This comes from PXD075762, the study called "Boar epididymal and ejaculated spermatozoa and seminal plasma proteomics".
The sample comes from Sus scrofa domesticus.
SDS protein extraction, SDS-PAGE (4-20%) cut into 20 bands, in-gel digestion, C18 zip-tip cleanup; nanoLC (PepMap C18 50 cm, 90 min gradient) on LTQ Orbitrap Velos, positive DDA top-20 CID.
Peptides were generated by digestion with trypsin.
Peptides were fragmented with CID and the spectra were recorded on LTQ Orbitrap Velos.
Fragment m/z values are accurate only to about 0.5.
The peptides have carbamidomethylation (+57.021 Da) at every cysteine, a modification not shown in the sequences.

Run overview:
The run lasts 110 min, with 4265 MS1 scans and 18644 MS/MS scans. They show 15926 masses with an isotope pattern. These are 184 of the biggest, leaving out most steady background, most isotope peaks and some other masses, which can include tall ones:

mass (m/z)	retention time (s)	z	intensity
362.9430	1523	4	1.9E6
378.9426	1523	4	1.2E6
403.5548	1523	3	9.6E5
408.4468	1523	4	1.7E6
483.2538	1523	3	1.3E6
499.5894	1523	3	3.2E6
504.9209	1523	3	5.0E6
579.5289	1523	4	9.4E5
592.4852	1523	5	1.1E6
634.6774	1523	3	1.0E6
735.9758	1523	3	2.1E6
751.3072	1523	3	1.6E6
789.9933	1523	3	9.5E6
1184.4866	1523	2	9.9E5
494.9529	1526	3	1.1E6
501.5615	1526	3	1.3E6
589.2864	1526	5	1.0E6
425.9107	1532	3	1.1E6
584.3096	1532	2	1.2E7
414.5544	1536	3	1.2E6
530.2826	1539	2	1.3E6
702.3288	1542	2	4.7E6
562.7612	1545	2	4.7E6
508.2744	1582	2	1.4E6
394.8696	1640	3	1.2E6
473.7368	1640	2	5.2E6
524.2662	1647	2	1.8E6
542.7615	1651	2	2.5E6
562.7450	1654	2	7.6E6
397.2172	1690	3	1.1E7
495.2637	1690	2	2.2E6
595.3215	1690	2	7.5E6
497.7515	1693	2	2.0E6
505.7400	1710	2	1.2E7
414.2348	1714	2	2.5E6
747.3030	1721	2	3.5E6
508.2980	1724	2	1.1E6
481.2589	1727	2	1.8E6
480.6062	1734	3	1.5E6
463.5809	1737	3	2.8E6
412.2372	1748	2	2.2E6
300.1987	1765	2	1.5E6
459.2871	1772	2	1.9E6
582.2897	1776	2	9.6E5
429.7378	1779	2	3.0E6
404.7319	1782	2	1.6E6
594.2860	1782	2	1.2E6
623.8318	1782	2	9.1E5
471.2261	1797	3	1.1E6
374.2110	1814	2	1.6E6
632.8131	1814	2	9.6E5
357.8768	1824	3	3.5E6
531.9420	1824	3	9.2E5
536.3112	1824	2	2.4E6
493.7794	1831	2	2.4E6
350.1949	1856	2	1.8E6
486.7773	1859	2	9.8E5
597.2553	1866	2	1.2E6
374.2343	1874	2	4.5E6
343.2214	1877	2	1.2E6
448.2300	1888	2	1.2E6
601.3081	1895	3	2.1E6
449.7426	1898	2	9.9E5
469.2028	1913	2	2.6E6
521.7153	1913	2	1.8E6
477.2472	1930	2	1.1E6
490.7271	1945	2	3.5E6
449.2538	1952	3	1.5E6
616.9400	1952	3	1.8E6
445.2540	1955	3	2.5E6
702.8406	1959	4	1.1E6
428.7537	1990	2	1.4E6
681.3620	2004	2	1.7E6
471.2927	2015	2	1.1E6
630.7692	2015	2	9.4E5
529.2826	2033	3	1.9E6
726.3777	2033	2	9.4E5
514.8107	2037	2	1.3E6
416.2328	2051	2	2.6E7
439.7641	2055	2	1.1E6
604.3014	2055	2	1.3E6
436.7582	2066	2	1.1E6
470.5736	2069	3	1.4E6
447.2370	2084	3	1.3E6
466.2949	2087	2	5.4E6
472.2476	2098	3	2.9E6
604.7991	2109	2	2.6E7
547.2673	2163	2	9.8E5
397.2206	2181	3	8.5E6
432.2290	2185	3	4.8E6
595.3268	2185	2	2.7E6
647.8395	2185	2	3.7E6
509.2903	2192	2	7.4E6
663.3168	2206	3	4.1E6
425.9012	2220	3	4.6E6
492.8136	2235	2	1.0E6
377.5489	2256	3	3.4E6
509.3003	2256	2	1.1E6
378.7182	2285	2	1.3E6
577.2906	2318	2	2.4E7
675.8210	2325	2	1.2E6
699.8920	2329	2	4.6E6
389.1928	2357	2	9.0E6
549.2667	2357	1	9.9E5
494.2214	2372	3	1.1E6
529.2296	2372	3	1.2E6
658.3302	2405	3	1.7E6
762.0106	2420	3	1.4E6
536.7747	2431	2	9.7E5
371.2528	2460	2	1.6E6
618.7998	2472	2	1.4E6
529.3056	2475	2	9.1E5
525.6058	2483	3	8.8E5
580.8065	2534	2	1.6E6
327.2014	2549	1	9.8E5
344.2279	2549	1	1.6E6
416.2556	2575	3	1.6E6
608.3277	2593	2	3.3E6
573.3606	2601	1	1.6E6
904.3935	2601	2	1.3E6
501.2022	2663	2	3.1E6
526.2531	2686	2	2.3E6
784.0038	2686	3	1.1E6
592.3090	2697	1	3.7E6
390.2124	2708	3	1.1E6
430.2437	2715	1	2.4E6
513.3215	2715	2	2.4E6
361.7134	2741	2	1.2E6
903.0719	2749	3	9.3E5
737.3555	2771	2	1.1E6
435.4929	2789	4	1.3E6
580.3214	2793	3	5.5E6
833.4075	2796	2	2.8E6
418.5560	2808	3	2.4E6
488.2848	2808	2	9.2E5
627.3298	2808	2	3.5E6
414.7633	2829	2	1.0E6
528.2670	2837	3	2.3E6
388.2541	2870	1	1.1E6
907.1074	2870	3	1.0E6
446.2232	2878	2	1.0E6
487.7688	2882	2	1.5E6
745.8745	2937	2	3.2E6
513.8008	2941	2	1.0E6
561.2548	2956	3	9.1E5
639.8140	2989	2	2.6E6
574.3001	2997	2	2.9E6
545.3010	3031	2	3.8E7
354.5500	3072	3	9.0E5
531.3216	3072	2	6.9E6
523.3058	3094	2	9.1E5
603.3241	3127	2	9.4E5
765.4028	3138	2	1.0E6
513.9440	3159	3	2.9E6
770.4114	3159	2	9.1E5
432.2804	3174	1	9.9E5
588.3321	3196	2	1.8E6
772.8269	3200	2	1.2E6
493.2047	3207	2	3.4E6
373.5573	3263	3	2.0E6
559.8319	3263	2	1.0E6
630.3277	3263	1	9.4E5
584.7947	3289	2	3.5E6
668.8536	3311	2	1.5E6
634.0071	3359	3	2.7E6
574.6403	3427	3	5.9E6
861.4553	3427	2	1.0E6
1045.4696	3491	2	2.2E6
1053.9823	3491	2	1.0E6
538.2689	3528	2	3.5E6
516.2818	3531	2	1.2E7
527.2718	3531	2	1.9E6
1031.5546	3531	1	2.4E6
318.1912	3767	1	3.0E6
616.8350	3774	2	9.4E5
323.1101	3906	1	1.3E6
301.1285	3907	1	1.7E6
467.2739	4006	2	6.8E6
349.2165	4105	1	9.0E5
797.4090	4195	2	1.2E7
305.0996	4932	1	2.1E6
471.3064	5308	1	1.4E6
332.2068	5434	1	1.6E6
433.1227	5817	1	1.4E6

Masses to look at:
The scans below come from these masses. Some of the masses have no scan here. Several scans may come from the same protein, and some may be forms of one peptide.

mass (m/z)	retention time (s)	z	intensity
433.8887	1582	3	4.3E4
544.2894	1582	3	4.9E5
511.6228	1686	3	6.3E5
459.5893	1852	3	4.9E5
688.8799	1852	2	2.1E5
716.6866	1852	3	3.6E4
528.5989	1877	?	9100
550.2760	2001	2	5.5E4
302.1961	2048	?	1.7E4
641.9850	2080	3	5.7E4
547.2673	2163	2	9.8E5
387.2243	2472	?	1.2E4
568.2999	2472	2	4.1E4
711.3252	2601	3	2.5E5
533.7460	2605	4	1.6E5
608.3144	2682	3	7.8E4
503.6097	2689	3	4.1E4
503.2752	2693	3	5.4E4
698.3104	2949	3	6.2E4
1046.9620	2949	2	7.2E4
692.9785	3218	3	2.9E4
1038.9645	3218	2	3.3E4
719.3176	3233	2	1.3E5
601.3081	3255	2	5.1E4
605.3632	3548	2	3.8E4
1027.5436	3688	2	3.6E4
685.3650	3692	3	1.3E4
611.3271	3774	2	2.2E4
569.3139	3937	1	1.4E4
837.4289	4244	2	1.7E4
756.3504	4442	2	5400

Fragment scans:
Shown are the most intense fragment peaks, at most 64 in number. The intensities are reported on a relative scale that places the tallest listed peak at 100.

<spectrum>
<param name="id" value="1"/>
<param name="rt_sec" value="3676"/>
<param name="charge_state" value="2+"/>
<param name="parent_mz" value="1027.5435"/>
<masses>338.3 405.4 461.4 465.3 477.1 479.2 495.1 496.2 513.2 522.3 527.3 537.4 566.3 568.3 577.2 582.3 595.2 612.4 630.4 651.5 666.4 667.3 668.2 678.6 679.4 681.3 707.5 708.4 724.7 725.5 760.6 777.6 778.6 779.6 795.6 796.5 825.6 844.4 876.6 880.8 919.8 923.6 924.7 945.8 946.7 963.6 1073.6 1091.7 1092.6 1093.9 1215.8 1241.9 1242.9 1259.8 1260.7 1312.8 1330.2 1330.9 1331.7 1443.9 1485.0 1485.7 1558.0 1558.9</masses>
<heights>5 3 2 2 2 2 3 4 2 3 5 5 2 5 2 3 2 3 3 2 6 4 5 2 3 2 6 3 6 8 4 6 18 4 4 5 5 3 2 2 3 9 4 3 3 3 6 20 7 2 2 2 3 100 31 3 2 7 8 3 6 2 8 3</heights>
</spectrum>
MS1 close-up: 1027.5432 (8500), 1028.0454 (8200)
Rank 1: GPGWVNLAPAPAPTPTPASPR (0.90)
Source protein: Septin (SEPT12, A0A8D0VP24)
Assigned peaks: 527.3 [y5]; 725.5 [y7]; 923.6 [y9]; 1091.7 [y11]; 1259.8 [y13]; 630.4 [y13++]; 1330.9 [y14]; 1443.9 [y15]; 1558.0 [y16]; 795.6 [b8]; 963.6 [b10]; 1241.9 [y13-H2O]; 1242.9 [y13-NH3]; 479.2 [b5-H2O]; 777.6 [b8-H2O]; 778.6 [b8-NH3]; 924.7 [y9 isotope]; 1092.6 [y11 isotope]; 1260.7 [y13 isotope]; 1558.9 [y16 isotope]

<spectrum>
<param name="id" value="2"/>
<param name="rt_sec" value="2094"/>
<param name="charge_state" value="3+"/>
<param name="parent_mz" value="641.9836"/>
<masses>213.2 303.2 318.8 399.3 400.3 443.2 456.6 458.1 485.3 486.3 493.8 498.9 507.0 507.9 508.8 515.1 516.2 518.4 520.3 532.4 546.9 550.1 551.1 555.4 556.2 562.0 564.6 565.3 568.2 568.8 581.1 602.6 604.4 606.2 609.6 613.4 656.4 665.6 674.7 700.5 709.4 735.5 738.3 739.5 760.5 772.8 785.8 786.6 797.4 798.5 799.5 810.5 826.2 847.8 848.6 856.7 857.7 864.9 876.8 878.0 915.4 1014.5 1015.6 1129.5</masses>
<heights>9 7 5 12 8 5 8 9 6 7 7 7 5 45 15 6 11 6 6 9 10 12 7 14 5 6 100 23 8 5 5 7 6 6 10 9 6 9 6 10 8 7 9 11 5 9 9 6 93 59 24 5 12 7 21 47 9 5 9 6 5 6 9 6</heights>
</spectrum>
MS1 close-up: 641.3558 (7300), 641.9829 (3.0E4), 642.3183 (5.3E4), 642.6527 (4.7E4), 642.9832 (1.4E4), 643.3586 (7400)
Rank 1: VLSRPNAM[Oxidation]ELPSM[Oxidation]YQR (0.75) or something unlisted (0.25)
Source protein: Prohibitin (PHB2, A0A5G2QT83), if the peptide is right
Assigned peaks: 303.2 [y2]; 613.4 [y4]; 700.5 [y5]; 797.4 [y6]; 399.3 [y6++]; 520.3 [y8++]; 856.7 [y14++]; 213.2 [b2]; 456.6 [b4]; 738.3 [b7]; 443.2 [b8++]; 1014.5 [b9]; 507.9 [b9++]; 564.6 [b10++]; 656.4 [b12++]; 555.4 [b10-H2O++]; 798.5 [y6 isotope]

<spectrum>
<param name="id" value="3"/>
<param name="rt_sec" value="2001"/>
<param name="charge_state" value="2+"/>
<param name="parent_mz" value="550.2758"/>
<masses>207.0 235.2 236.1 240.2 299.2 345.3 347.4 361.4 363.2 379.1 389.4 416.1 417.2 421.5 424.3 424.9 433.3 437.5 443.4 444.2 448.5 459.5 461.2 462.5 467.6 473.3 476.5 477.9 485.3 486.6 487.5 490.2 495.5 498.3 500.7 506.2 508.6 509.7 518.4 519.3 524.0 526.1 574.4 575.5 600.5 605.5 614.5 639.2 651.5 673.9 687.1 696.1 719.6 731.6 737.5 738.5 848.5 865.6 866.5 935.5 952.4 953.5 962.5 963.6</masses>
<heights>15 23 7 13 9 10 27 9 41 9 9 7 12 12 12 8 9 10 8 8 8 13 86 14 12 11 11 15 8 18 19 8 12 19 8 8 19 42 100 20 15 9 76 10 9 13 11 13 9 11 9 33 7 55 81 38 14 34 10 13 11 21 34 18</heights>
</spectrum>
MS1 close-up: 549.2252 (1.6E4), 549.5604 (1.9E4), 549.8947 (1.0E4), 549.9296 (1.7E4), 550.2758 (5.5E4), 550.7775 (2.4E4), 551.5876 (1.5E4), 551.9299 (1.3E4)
Rank 1: M[Oxidation]SQYLNSLK (0.99)
Source protein: cytochrome-b5 reductase (A0A8D0WV32)
Assigned peaks: 347.4 [y3]; 461.2 [y4]; 574.4 [y5]; 737.5 [y6]; 865.6 [y7]; 433.3 [y7++]; 952.4 [y8]; 235.2 [b2]; 363.2 [b3]; 953.5 [b8]; 719.6 [y6-H2O]; 848.5 [y7-NH3]; 345.3 [b3-H2O]; 935.5 [b8-H2O]; 498.3 [a4]; 575.5 [y5 isotope]; 738.5 [y6 isotope]; 866.5 [y7 isotope]

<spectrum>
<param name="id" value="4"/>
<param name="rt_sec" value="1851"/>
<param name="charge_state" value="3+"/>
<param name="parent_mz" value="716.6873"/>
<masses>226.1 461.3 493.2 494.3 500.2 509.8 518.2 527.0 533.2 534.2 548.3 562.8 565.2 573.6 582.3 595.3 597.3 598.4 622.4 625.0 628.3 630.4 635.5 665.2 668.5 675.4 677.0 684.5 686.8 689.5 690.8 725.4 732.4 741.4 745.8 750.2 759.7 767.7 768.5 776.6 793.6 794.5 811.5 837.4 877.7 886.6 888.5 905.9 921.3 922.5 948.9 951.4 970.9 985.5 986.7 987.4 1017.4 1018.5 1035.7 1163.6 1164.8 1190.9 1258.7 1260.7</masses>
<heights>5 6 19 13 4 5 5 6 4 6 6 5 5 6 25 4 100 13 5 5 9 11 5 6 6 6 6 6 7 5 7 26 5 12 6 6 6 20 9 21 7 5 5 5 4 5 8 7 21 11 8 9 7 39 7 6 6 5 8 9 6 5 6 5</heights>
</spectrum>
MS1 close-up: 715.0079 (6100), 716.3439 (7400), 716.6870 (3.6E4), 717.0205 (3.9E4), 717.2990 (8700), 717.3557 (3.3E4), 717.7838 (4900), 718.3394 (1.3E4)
Rank 1: KATSEIYQNQPYGAPGGNPR (0.99)
Source protein: Septin 10 (SEPTIN10, A0A8D1SLK7)
Assigned peaks: 597.3 [y6]; 668.5 [y7]; 725.4 [y8]; 888.5 [y9]; 985.5 [y10]; 493.2 [y10++]; 630.4 [b6]; 793.6 [b7]; 921.3 [b8]; 1035.7 [b9]; 1163.6 [b10]; 582.3 [b10++]; 1260.7 [b11]; 776.6 [b14++]; 1017.4 [b9-H2O]; 767.7 [b14-H2O++]; 598.4 [y6 isotope]; 922.5 [b8 isotope]; 1164.8 [b10 isotope]

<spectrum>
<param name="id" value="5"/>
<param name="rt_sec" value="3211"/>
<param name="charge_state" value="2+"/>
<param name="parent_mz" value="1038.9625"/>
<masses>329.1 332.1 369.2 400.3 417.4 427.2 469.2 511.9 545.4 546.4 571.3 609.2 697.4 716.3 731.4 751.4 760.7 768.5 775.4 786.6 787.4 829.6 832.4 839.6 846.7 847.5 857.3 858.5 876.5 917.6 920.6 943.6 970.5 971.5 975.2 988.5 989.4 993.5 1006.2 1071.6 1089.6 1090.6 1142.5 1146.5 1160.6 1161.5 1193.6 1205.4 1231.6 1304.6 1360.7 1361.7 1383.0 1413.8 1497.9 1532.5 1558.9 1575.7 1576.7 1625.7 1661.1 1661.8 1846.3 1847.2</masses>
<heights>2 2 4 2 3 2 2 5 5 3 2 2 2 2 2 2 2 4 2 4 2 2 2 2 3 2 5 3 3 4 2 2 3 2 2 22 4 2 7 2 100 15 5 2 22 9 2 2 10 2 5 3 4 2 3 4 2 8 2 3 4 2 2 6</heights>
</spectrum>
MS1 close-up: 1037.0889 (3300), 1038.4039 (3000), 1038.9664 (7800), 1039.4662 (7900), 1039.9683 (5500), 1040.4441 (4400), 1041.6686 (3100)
Rank 1: MAADLSQEAAPCWTGAGQGR (0.90)
Source protein: Glypican 2 (GPC2, A0A8D0QZT8)
Assigned peaks: 417.4 [y4]; 545.4 [y6]; 832.4 [y8]; 1089.6 [y10]; 1160.6 [y11]; 1231.6 [y12]; 1360.7 [y13]; 1575.7 [y15]; 917.6 [b9]; 988.5 [b10]; 1142.5 [y11-H2O]; 1558.9 [y15-NH3]; 571.3 [b6-H2O]; 970.5 [b10-H2O]; 989.4 [b10 isotope]; 1090.6 [y10 isotope]; 1161.5 [y11 isotope]; 1361.7 [y13 isotope]; 1576.7 [y15 isotope]

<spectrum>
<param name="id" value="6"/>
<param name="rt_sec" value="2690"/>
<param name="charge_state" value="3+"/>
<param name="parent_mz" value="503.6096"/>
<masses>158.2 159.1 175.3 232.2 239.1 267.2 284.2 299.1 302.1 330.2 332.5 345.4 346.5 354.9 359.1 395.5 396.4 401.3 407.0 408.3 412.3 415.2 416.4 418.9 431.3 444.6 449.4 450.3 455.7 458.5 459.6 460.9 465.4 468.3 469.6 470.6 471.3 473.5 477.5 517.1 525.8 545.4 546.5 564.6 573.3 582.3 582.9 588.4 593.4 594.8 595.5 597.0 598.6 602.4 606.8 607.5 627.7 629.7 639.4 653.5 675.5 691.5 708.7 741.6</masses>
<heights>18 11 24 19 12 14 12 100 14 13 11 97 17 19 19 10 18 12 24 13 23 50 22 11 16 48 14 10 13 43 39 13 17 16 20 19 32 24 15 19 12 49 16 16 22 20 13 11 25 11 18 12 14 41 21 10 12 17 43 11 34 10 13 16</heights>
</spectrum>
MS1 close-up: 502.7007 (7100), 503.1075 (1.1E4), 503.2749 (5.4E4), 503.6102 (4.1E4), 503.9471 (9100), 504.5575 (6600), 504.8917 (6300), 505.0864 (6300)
Rank 1: TGKDLSPTYSILGR as its M+1 isotope (0.99)
Source protein: Ciliary microtubule associated protein 1A (CIMAP1A, A0A8D1CY36)
Assigned peaks: 175.3 [y1]; 232.2 [y2]; 345.4 [y3]; 458.5 [y4]; 545.4 [y5]; 675.5 [y12++]; 602.4 [b6]; 525.8 [b10++]; 158.2 [y1-NH3]; 546.5 [y5 isotope]

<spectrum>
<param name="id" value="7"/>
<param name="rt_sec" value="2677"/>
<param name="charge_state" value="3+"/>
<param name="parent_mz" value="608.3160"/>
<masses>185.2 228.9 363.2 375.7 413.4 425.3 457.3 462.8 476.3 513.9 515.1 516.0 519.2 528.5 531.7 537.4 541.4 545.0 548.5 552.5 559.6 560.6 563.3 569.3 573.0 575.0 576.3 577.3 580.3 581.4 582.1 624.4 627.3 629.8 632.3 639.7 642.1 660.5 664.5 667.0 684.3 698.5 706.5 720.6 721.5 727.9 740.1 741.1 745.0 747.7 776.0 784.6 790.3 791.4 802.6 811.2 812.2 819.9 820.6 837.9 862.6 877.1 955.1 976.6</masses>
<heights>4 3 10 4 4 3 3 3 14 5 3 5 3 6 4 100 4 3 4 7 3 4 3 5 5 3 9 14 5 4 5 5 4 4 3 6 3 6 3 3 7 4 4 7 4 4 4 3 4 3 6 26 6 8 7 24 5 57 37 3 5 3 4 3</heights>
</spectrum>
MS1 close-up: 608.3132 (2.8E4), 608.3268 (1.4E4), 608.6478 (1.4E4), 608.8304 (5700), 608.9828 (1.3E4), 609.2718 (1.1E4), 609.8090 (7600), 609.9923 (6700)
Rank 1: AIANSLKSW[Dioxidation]NETLSTR (0.85) or something unlisted (0.15)
Source protein: ATP synthase peripheral stalk subunit d, mitochondrial (ATP5PD, A0A8D0MU98)
Assigned peaks: 363.2 [y3]; 476.3 [y4]; 577.3 [y5]; 706.5 [y6]; 563.3 [y9++]; 627.3 [y10++]; 784.6 [y13++]; 819.9 [y14++]; 185.2 [b2]; 457.3 [b5]; 698.5 [b7]; 811.2 [y14-H2O++]

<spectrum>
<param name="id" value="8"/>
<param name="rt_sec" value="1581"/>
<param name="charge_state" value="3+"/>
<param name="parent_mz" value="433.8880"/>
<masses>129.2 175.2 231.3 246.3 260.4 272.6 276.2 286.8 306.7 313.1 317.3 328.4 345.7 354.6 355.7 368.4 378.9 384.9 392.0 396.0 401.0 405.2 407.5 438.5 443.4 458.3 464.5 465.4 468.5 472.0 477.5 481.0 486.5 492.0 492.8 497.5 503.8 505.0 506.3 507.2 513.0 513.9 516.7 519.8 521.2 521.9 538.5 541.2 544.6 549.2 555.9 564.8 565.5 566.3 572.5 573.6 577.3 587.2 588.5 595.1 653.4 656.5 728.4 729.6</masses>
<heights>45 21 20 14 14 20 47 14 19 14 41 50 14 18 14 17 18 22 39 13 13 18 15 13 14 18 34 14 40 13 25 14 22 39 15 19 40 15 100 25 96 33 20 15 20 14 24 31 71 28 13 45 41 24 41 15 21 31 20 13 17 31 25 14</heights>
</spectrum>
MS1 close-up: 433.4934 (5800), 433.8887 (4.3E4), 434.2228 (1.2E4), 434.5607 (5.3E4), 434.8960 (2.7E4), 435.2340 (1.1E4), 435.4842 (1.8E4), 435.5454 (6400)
Rank 1: FKAPQYTM[Oxidation]AAR (0.99)
Source protein: Ciliary microtubule associated protein 1A (CIMAP1A, A0A8D1CY36)
Assigned peaks: 175.2 [y1]; 246.3 [y2]; 317.3 [y3]; 464.5 [y4]; 565.5 [y5]; 728.4 [y6]; 477.5 [y8++]; 513.0 [y9++]; 276.2 [b2]; 572.5 [b5]; 286.8 [b5++]; 368.4 [b6++]; 465.4 [y4 isotope]; 573.6 [b5 isotope]

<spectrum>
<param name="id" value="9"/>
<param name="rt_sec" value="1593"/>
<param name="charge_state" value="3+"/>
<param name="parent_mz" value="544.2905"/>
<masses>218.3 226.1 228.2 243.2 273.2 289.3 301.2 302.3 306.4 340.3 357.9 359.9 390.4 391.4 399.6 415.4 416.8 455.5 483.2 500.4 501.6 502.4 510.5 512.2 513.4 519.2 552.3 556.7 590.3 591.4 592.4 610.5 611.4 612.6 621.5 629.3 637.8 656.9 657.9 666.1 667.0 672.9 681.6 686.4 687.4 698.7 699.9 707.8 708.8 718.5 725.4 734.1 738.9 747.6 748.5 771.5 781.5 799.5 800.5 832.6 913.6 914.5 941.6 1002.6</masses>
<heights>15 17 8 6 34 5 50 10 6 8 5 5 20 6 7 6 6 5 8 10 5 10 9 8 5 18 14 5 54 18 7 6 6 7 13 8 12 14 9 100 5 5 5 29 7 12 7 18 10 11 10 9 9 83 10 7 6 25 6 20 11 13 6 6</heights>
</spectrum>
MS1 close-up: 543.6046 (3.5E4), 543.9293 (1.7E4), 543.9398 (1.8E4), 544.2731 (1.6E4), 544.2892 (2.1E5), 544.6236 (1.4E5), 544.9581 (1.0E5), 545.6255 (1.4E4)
Rank 1: HYGGLTGLNKAETAAK (0.99)
Source protein: Phosphoglycerate mutase (PGAM2, B5KJG2)
Assigned peaks: 218.3 [y2]; 289.3 [y3]; 390.4 [y4]; 590.3 [y6]; 718.5 [y7]; 359.9 [y7++]; 832.6 [y8]; 416.8 [y8++]; 1002.6 [y10]; 552.3 [y11++]; 637.8 [y13++]; 666.1 [y14++]; 747.6 [y15++]; 301.2 [b2]; 415.4 [b4]; 629.3 [b6]; 686.4 [b7]; 799.5 [b8]; 913.6 [b9]; 621.5 [b12++]; 707.8 [b14++]; 656.9 [y14-H2O++]; 781.5 [b8-H2O]; 698.7 [b14-H2O++]; 734.1 [b15-H2O++]; 273.2 [a2]; 500.4 [a5]; 591.4 [y6 isotope]; 687.4 [b7 isotope]; 800.5 [b8 isotope]

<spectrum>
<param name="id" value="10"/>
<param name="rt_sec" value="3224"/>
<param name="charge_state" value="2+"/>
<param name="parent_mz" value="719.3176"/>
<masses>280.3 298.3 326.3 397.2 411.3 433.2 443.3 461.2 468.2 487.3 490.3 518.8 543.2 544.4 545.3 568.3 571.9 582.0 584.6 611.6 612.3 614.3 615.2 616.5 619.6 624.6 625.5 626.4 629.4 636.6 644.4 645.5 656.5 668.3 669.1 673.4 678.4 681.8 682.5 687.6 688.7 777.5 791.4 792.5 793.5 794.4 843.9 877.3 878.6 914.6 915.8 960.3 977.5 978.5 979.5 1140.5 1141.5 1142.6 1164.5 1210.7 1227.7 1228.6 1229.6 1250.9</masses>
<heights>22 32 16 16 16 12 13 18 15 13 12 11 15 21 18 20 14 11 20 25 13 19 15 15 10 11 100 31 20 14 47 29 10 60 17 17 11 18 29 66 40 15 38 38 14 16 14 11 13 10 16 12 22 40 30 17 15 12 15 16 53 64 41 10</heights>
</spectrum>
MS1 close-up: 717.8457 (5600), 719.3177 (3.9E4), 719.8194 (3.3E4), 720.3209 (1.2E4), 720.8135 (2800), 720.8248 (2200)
Rank 1: PLSYWM[Oxidation]TGCHLG (0.98)
Source protein: Lysozyme like 6 (LYZL6, A0A8D0MBH6)
Assigned peaks: 326.3 [y3]; 644.4 [y6]; 791.4 [y7]; 977.5 [y8]; 1140.5 [y9]; 1227.7 [y10]; 298.3 [b3]; 794.4 [b6]; 625.5 [b10++]; 280.3 [b3-H2O]; 443.3 [b4-H2O]; 629.4 [b5-H2O]; 1141.5 [y9 isotope]

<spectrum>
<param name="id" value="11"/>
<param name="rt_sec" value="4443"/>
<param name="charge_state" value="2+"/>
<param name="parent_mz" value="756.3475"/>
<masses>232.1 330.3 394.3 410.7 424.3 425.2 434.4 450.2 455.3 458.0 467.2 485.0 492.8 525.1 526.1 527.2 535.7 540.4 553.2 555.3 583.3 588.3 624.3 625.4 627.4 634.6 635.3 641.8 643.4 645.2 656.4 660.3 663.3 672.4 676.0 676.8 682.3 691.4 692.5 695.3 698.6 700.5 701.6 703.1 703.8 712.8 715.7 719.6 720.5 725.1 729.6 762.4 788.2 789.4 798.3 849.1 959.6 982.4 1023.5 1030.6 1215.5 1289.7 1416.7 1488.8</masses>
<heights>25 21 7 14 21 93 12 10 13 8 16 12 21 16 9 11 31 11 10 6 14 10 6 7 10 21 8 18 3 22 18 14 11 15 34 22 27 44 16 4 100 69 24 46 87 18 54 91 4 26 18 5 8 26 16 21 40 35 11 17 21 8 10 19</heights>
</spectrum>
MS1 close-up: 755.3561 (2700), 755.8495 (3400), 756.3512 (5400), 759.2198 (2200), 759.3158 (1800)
Rank 1: not identified

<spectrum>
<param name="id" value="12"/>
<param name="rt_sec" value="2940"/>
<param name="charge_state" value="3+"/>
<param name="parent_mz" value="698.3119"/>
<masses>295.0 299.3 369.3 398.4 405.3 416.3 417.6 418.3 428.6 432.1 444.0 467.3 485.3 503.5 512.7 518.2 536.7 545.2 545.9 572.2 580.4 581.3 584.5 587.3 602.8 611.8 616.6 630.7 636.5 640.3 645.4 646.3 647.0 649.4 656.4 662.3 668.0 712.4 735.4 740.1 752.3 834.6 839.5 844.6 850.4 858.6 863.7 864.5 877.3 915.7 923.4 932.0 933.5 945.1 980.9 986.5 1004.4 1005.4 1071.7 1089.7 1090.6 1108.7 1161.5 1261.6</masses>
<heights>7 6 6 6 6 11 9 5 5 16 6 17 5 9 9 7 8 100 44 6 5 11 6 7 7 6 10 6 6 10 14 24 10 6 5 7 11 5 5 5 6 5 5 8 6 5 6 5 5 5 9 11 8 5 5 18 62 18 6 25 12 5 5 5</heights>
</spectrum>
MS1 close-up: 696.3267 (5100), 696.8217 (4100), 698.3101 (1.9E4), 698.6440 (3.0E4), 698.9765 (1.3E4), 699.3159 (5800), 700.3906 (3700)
Compared with scan 5, this peptide measures about 16.00 Da heavier. Shared peaks include that scan's y10. Moved by the same mass: that scan's b9 to 933.5, b10 to 1004.4.
Rank 1: M[Oxidation]AADLSQEAAPCWTGAGQGR (0.90)
Source protein: Glypican 2 (GPC2, A0A8D0QZT8)
Assigned peaks: 646.3 [y7]; 1089.7 [y10]; 616.6 [y12++]; 405.3 [b4]; 518.2 [b5]; 933.5 [b9]; 467.3 [b9++]; 1004.4 [b10]; 1261.6 [b12]; 587.3 [b6-H2O]; 986.5 [b10-H2O]; 545.2 [y6 or y10++]; 1005.4 [b10 isotope]; 1090.6 [y10 isotope]

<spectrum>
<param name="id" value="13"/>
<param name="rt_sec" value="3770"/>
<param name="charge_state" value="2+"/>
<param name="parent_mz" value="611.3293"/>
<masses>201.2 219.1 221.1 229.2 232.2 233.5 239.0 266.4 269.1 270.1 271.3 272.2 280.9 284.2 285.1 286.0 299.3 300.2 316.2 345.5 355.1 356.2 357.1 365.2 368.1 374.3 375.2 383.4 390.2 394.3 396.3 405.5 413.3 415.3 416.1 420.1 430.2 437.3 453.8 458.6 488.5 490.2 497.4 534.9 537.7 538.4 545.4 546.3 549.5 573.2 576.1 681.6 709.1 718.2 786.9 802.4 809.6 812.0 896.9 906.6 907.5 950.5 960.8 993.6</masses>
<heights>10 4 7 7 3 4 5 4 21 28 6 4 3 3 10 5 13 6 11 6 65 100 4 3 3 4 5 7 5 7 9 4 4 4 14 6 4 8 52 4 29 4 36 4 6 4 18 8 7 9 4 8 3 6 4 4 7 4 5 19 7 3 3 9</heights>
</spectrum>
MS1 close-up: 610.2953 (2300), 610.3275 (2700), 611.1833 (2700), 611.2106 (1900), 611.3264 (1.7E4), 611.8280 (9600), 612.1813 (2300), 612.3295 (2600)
Rank 1: DLSPTYSILGR (0.99)
Source protein: Ciliary microtubule associated protein 1A (CIMAP1A, A0A8D1CY36)
Assigned peaks: 232.2 [y2]; 545.4 [y5]; 355.1 [y6++]; 906.6 [y8]; 453.8 [y8++]; 993.6 [y9]; 497.4 [y9++]; 229.2 [b2]; 316.2 [b3]; 413.3 [b4]; 488.5 [y9-H2O++]; 201.2 [a2]; 396.3 [y7-H2O++ or b4-NH3]; 546.3 [y5 isotope]; 907.5 [y8 isotope]

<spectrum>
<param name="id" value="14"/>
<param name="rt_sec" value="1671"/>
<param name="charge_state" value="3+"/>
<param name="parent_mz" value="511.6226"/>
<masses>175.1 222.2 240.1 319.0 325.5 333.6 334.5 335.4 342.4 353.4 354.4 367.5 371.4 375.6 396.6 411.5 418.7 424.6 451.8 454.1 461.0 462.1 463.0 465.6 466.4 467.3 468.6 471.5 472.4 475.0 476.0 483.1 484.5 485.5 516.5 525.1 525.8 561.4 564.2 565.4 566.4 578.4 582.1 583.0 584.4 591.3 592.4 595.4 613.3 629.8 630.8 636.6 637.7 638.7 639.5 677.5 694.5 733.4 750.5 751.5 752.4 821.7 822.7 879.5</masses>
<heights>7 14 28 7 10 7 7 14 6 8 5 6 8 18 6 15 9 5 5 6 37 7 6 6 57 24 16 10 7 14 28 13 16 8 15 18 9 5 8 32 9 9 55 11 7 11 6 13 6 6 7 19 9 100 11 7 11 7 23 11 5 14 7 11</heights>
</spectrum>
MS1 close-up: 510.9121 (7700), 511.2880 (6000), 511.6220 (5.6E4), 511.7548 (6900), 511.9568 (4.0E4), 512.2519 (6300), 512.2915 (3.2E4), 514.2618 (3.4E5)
Rank 1: EKLNQVANAVYKR (0.99)
Source protein: IZUMO family member 4 (A0A4X1VU45)
Assigned peaks: 175.1 [y1]; 466.4 [y3]; 565.4 [y4]; 636.6 [y5]; 750.5 [y6]; 375.6 [y6++]; 821.7 [y7]; 411.5 [y7++]; 461.0 [y8++]; 525.1 [y9++]; 582.1 [y10++]; 638.7 [y11++]; 371.4 [b3]; 613.3 [b5]; 240.1 [b2-H2O]; 595.4 [b5-H2O]; 879.5 [b8-H2O]; 476.0 [b9-H2O++]; 566.4 [y4 isotope]; 637.7 [y5 isotope]; 751.5 [y6 isotope]; 822.7 [y7 isotope]

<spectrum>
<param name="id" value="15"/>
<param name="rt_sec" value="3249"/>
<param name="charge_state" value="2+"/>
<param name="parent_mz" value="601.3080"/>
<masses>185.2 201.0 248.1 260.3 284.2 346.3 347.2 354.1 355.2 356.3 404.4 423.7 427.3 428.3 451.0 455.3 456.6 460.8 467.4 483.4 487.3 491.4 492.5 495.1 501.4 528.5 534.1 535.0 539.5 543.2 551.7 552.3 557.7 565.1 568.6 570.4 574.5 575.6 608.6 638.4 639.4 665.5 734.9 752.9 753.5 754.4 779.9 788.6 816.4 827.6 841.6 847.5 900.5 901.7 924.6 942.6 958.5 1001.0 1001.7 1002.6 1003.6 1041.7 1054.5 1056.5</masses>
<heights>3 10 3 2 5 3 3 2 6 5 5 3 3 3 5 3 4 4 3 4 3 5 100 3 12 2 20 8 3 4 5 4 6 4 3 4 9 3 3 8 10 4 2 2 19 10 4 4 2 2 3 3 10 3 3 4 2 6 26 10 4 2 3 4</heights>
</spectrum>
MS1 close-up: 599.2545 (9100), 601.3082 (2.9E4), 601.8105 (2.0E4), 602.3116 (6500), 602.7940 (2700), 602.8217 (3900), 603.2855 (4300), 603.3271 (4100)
Rank 1: VTTFDFSGVTK (0.99)
Source protein: Leucine-rich repeat-containing protein 51 (LRRC51, A0A8D0W330)
Assigned peaks: 404.4 [y4]; 491.4 [y5]; 638.4 [y6]; 753.5 [y7]; 900.5 [y8]; 1001.7 [y9]; 501.4 [y9++]; 201.0 [b2]; 492.5 [y9-H2O++]; 284.2 [b3-H2O]; 754.4 [y7 isotope]; 901.7 [y8 isotope]; 1002.6 [y9 isotope]

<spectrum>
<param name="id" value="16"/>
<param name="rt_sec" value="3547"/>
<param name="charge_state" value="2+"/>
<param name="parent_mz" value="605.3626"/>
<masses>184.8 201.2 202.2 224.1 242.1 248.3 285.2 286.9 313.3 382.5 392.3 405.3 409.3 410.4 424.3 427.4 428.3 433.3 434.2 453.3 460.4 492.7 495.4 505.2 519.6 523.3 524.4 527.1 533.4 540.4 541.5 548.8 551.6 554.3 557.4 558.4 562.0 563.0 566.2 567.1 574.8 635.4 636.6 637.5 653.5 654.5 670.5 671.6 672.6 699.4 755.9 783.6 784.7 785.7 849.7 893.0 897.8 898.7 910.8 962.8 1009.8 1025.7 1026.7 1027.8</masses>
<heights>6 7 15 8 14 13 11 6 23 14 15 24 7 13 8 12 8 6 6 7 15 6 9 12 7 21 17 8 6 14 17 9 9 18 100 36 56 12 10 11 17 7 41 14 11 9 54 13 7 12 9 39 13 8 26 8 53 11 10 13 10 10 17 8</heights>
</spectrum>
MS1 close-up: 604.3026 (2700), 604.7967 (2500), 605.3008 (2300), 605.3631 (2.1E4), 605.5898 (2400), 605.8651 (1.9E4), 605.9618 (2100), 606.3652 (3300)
Rank 1: SPGANLLPVLTK (0.99)
Source protein: Triokinase/FMN cyclase (TKFC, F1RKQ4)
Assigned peaks: 248.3 [y2]; 460.4 [y4]; 557.4 [y5]; 670.5 [y6]; 783.6 [y7]; 392.3 [y7++]; 897.8 [y8]; 1025.7 [y10]; 562.0 [y11++]; 242.1 [b3]; 313.3 [b4]; 427.4 [b5]; 540.4 [b6]; 653.5 [b7]; 849.7 [b9]; 962.8 [b10]; 224.1 [b3-H2O]; 409.3 [b5-H2O]; 523.3 [b6-NH3]; 635.4 [b7-H2O]; 285.2 [a4]; 558.4 [y5 isotope]; 671.6 [y6 isotope]; 784.7 [y7 isotope]; 898.7 [y8 isotope]

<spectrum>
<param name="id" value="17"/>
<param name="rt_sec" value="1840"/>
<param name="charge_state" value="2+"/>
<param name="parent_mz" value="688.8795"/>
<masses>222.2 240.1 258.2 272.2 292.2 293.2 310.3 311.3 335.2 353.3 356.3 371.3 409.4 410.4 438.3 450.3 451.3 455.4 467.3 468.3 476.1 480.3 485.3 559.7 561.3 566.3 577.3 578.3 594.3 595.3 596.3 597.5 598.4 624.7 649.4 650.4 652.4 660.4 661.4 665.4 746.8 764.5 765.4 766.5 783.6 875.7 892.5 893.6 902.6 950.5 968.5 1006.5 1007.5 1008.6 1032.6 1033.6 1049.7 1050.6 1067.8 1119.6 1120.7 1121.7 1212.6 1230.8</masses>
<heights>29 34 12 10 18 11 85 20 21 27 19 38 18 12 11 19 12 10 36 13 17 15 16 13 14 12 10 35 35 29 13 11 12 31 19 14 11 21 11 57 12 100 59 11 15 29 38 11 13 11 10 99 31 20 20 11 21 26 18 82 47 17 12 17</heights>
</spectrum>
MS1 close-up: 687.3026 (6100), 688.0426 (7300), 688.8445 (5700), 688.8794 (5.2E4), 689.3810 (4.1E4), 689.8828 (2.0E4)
Relative to scan 14, the neutral mass is about 156.10 Da lighter. The peaks in common include that scan's b3. Shifted by that mass: that scan's y3 to 310.3 (y2 here), y4 to 409.4 (y3 here), y5 to 480.3 (y4 here), y6 to 594.3 (y5 here), y7 to 665.4 (y6 here).
Rank 1: EKLNQVANAVYK (0.99)
Source protein: IZUMO family member 4 (A0A4X1VU45)
Assigned peaks: 310.3 [y2]; 409.4 [y3]; 480.3 [y4]; 594.3 [y5]; 665.4 [y6]; 764.5 [y7]; 892.5 [y8]; 1006.5 [y9]; 1119.6 [y10]; 624.7 [y11++]; 258.2 [b2]; 371.3 [b3]; 485.3 [b4]; 783.6 [b7]; 968.5 [b9]; 1067.8 [b10]; 292.2 [y2-H2O]; 577.3 [y5-NH3]; 240.1 [b2-H2O]; 353.3 [b3-H2O]; 467.3 [b4-H2O]; 950.5 [b9-H2O]; 1050.6 [b10-NH3]; 1230.8 [b11 or y11-NH3]; 765.4 [y7 isotope]; 893.6 [y8 isotope]; 1007.5 [y9 isotope]; 1120.7 [y10 isotope]

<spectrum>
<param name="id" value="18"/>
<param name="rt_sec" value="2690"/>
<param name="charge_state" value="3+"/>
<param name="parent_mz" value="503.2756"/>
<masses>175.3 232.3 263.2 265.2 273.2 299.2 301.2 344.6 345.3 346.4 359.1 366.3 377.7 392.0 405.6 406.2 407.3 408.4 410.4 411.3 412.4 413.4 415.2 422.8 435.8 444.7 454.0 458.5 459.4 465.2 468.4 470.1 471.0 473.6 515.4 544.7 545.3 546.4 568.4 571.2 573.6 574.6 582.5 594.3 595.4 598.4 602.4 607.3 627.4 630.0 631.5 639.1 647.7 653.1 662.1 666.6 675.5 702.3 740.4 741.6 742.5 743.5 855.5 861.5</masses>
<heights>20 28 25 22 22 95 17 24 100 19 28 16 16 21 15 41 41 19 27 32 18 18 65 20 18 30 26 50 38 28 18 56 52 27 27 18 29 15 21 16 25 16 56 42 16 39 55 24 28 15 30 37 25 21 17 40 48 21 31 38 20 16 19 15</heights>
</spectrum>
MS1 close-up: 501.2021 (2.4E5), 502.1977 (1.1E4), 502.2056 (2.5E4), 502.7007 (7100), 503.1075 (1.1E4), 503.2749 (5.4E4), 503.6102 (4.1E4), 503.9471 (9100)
Against scan 13, this peptide measures about 286.16 Da heavier. Recurring here: that scan's y2, y5 and y8++. Shifted by that mass: that scan's b2 to 515.4 (b5 here), b3 to 602.4 (b6 here).
Rank 1: TGKDLSPTYSILGR (0.95)
Source protein: Ciliary microtubule associated protein 1A (CIMAP1A, A0A8D1CY36)
Assigned peaks: 175.3 [y1]; 232.3 [y2]; 345.3 [y3]; 458.5 [y4]; 545.3 [y5]; 405.6 [y7++]; 454.0 [y8++]; 675.5 [y12++]; 470.1 [y13+++]; 515.4 [b5]; 602.4 [b6]; 582.5 [b11++]; 639.1 [b12++]

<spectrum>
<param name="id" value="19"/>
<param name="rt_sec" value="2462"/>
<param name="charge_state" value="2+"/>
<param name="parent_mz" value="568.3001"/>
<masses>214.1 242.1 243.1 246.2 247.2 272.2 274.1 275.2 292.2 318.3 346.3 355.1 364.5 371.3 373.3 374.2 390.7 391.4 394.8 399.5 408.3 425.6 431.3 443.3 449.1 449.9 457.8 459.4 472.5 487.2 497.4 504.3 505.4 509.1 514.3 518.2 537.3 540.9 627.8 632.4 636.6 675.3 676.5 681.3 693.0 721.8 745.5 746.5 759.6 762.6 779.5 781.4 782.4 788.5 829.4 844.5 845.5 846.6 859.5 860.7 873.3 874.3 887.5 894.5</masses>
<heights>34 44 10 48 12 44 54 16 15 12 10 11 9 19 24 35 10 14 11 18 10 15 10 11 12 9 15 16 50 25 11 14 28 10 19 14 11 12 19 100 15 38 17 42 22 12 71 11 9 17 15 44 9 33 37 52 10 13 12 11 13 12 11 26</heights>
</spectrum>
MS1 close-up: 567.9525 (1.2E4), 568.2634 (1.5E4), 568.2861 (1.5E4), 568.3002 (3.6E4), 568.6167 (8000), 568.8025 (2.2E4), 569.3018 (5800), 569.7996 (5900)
Rank 1: QYVLCTVPR (0.99)
Source protein: Leucine-rich repeat-containing protein 51 (LRRC51, A0A8D0W330)
Assigned peaks: 272.2 [y2]; 371.3 [y3]; 472.5 [y4]; 632.4 [y5]; 745.5 [y6]; 844.5 [y7]; 292.2 [b2]; 391.4 [b3]; 274.1 [b2-H2O]; 374.2 [b3-NH3]; 846.6 [b7-H2O]; 373.3 [b3-H2O or y6++]; 504.3 [b4 or y8++]; 746.5 [y6 isotope]; 845.5 [y7 isotope]

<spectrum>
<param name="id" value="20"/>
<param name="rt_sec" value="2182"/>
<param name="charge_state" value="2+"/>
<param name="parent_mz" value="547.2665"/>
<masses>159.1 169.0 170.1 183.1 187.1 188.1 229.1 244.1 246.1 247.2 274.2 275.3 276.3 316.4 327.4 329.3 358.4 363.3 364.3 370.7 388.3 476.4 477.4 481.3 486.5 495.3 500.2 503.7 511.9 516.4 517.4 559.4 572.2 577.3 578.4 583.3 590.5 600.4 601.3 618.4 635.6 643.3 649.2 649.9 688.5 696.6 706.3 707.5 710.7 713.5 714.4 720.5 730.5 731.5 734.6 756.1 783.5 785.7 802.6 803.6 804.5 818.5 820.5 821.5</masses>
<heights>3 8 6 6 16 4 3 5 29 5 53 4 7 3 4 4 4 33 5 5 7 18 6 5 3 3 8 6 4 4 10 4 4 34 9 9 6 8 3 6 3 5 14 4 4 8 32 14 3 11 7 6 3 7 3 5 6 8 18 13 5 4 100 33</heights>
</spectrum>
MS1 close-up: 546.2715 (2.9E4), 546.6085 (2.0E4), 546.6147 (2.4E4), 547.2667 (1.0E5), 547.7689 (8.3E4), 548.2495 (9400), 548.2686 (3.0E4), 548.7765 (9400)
Against scan 7, the neutral mass is about 729.41 Da lighter. Recurring here: that scan's y3, y4, y5 and y6.
Rank 1: SWNETLSTR (0.99)
Source protein: ATP synthase peripheral stalk subunit d, mitochondrial (ATP5PD, A0A8D0MU98)
Assigned peaks: 276.3 [y2]; 363.3 [y3]; 476.4 [y4]; 577.3 [y5]; 706.3 [y6]; 820.5 [y7]; 274.2 [b2]; 388.3 [b3]; 517.4 [b4]; 618.4 [b5]; 731.5 [b6]; 818.5 [b7]; 559.4 [y5-H2O]; 688.5 [y6-H2O]; 802.6 [y7-H2O]; 500.2 [b4-NH3]; 600.4 [b5-H2O]; 713.5 [b6-H2O]; 246.1 [a2]; 159.1 [imm. W]; 364.3 [y3 isotope]; 477.4 [y4 isotope]; 578.4 [y5 isotope]; 707.5 [y6 isotope]; 821.5 [y7 isotope]

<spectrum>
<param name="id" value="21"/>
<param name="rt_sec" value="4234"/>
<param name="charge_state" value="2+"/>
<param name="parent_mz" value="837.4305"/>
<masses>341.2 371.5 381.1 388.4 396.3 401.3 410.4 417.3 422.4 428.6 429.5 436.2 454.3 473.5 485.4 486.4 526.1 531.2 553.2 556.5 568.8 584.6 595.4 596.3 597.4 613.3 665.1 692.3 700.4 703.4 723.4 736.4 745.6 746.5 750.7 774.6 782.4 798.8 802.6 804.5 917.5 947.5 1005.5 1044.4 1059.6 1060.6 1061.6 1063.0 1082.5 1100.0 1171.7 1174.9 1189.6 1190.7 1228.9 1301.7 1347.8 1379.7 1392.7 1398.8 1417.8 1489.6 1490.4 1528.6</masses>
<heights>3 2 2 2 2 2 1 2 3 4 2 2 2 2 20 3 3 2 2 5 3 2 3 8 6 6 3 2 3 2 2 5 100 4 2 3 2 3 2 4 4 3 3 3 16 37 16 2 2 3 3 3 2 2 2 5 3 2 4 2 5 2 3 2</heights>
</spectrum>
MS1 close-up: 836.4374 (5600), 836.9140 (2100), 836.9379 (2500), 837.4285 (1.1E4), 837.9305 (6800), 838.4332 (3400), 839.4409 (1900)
Rank 1: unassigned

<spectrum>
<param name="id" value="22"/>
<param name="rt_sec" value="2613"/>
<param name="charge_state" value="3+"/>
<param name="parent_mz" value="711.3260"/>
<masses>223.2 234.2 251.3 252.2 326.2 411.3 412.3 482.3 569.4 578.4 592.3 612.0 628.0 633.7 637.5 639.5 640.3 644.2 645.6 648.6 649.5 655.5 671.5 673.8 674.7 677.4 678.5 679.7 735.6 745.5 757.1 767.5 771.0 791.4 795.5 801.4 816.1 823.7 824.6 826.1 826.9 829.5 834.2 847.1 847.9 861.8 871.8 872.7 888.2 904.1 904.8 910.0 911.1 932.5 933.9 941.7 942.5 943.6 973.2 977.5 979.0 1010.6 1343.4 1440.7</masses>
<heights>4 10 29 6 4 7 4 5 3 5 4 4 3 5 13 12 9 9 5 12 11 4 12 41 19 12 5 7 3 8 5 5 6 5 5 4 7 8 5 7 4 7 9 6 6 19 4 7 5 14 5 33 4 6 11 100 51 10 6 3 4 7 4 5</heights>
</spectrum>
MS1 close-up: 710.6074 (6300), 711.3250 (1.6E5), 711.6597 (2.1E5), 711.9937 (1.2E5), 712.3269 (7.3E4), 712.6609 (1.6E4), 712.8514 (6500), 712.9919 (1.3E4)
Against scan 10, this peptide measures about 694.34 Da heavier. Shared peaks include that scan's y3, y6, y7 and y8.
Rank 1: LHCAGRPLSYWM[Oxidation]TGCHLG (0.99)
Source protein: Lysozyme like 6 (LYZL6, A0A8D0MBH6)
Assigned peaks: 326.2 [y3]; 644.2 [y6]; 791.4 [y7]; 977.5 [y8]; 826.1 [y14++]; 861.8 [y15++]; 941.7 [y16++]; 673.8 [y17+++]; 251.3 [b2]; 411.3 [b3]; 482.3 [b4]; 578.4 [b10++]; 671.5 [b11++]; 795.5 [b13++]; 904.1 [b15++]; 648.6 [b16+++]; 234.2 [b2-NH3]; 677.4 [b6-H2O]; 223.2 [a2]; 678.5 [b6-H2O isotope]

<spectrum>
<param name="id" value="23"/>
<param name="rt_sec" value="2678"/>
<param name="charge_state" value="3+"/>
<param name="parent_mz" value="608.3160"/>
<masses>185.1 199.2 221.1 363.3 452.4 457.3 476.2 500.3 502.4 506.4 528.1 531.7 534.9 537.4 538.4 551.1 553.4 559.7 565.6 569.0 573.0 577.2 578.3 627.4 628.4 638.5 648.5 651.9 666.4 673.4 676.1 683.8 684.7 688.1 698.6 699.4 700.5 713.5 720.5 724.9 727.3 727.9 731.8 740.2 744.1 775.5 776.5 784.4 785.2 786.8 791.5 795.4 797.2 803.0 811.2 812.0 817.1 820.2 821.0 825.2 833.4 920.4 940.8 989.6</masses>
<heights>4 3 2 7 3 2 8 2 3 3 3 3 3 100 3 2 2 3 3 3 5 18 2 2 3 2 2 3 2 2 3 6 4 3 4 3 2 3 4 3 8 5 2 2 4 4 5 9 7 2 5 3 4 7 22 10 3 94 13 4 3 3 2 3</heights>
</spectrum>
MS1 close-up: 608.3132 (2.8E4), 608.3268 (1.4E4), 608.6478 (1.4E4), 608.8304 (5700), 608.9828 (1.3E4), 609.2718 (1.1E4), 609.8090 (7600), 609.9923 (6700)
Same precursor as scan 7 and at about the same time. Shared peaks include scan 7's b2, b5, y4, y5, y10++ and y13++.
Rank 1: AIANSLKSW[Dioxidation]NETLSTR (0.80) or something unlisted (0.20)
Source protein: ATP synthase peripheral stalk subunit d, mitochondrial (ATP5PD, A0A8D0MU98), if the peptide is right
Assigned peaks: 476.2 [y4]; 577.2 [y5]; 627.4 [y10++]; 727.3 [y12++]; 784.4 [y13++]; 185.1 [b2]; 457.3 [b5]; 811.2 [y14-H2O++]; 820.2 [y14++ or y7]; 578.3 [y5 isotope]

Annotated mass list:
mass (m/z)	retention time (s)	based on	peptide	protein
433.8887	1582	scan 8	FKAPQYTM[Oxidation]AAR	CIMAP1A
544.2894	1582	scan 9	HYGGLTGLNKAETAAK	PGAM2
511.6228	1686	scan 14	EKLNQVANAVYKR	IZUMO family member 4 (A0A4X1VU45)
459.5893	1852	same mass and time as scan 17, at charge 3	EKLNQVANAVYK	IZUMO family member 4 (A0A4X1VU45)
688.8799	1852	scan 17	EKLNQVANAVYK	IZUMO family member 4 (A0A4X1VU45)
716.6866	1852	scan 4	KATSEIYQNQPYGAPGGNPR	SEPTIN10
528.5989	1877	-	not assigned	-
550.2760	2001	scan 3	M[Oxidation]SQYLNSLK	cytochrome-b5 reductase (A0A8D0WV32)
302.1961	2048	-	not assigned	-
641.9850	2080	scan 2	VLSRPNAM[Oxidation]ELPSM[Oxidation]YQR (uncertain)	PHB2, if the peptide is right
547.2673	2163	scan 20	SWNETLSTR	ATP5PD
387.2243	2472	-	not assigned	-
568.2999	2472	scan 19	QYVLCTVPR	LRRC51
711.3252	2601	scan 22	LHCAGRPLSYWM[Oxidation]TGCHLG	LYZL6
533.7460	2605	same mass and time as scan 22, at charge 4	LHCAGRPLSYWM[Oxidation]TGCHLG	LYZL6
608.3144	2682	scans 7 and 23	AIANSLKSW[Dioxidation]NETLSTR	ATP5PD
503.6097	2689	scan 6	TGKDLSPTYSILGR as its M+1 isotope	CIMAP1A
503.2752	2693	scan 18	TGKDLSPTYSILGR	CIMAP1A
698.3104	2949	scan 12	M[Oxidation]AADLSQEAAPCWTGAGQGR	GPC2
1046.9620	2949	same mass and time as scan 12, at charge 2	M[Oxidation]AADLSQEAAPCWTGAGQGR	GPC2
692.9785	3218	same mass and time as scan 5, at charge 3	MAADLSQEAAPCWTGAGQGR	GPC2
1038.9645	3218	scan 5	MAADLSQEAAPCWTGAGQGR	GPC2
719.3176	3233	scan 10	PLSYWM[Oxidation]TGCHLG	LYZL6
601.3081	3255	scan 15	VTTFDFSGVTK	LRRC51
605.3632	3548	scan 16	SPGANLLPVLTK	TKFC
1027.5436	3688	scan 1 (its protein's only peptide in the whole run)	GPGWVNLAPAPAPTPTPASPR	SEPT12 (rests on one peptide)
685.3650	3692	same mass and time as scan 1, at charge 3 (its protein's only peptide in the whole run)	GPGWVNLAPAPAPTPTPASPR	SEPT12 (rests on one peptide)
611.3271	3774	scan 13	DLSPTYSILGR	CIMAP1A
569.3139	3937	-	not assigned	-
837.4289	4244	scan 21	not assigned	-
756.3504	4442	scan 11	not assigned	-

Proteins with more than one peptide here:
- Scans 6, 8, 13 and 18: 3 peptides of Ciliary microtubule associated protein 1A (CIMAP1A, A0A8D1CY36). These scans cover residues 79-92 and 195-205 of its 254 residues.
- Scans 7 and 20: 2 peptides of ATP synthase peripheral stalk subunit d, mitochondrial (ATP5PD, A0A8D0MU98). These scans cover residues 36-51 of its 171 residues. Scan 23 may belong here too.
- Scans 10 and 22: 2 peptides of Lysozyme like 6 (LYZL6, A0A8D0MBH6). These scans cover residues 131-148 of its 148 residues.
- Scans 14 and 17: 2 peptides of IZUMO family member 4 (A0A4X1VU45). These scans cover residues 125-137 of its 269 residues.
- Scans 15 and 19: 2 peptides of Leucine-rich repeat-containing protein 51 (LRRC51, A0A8D0W330). These scans cover residues 147-166 of its 193 residues.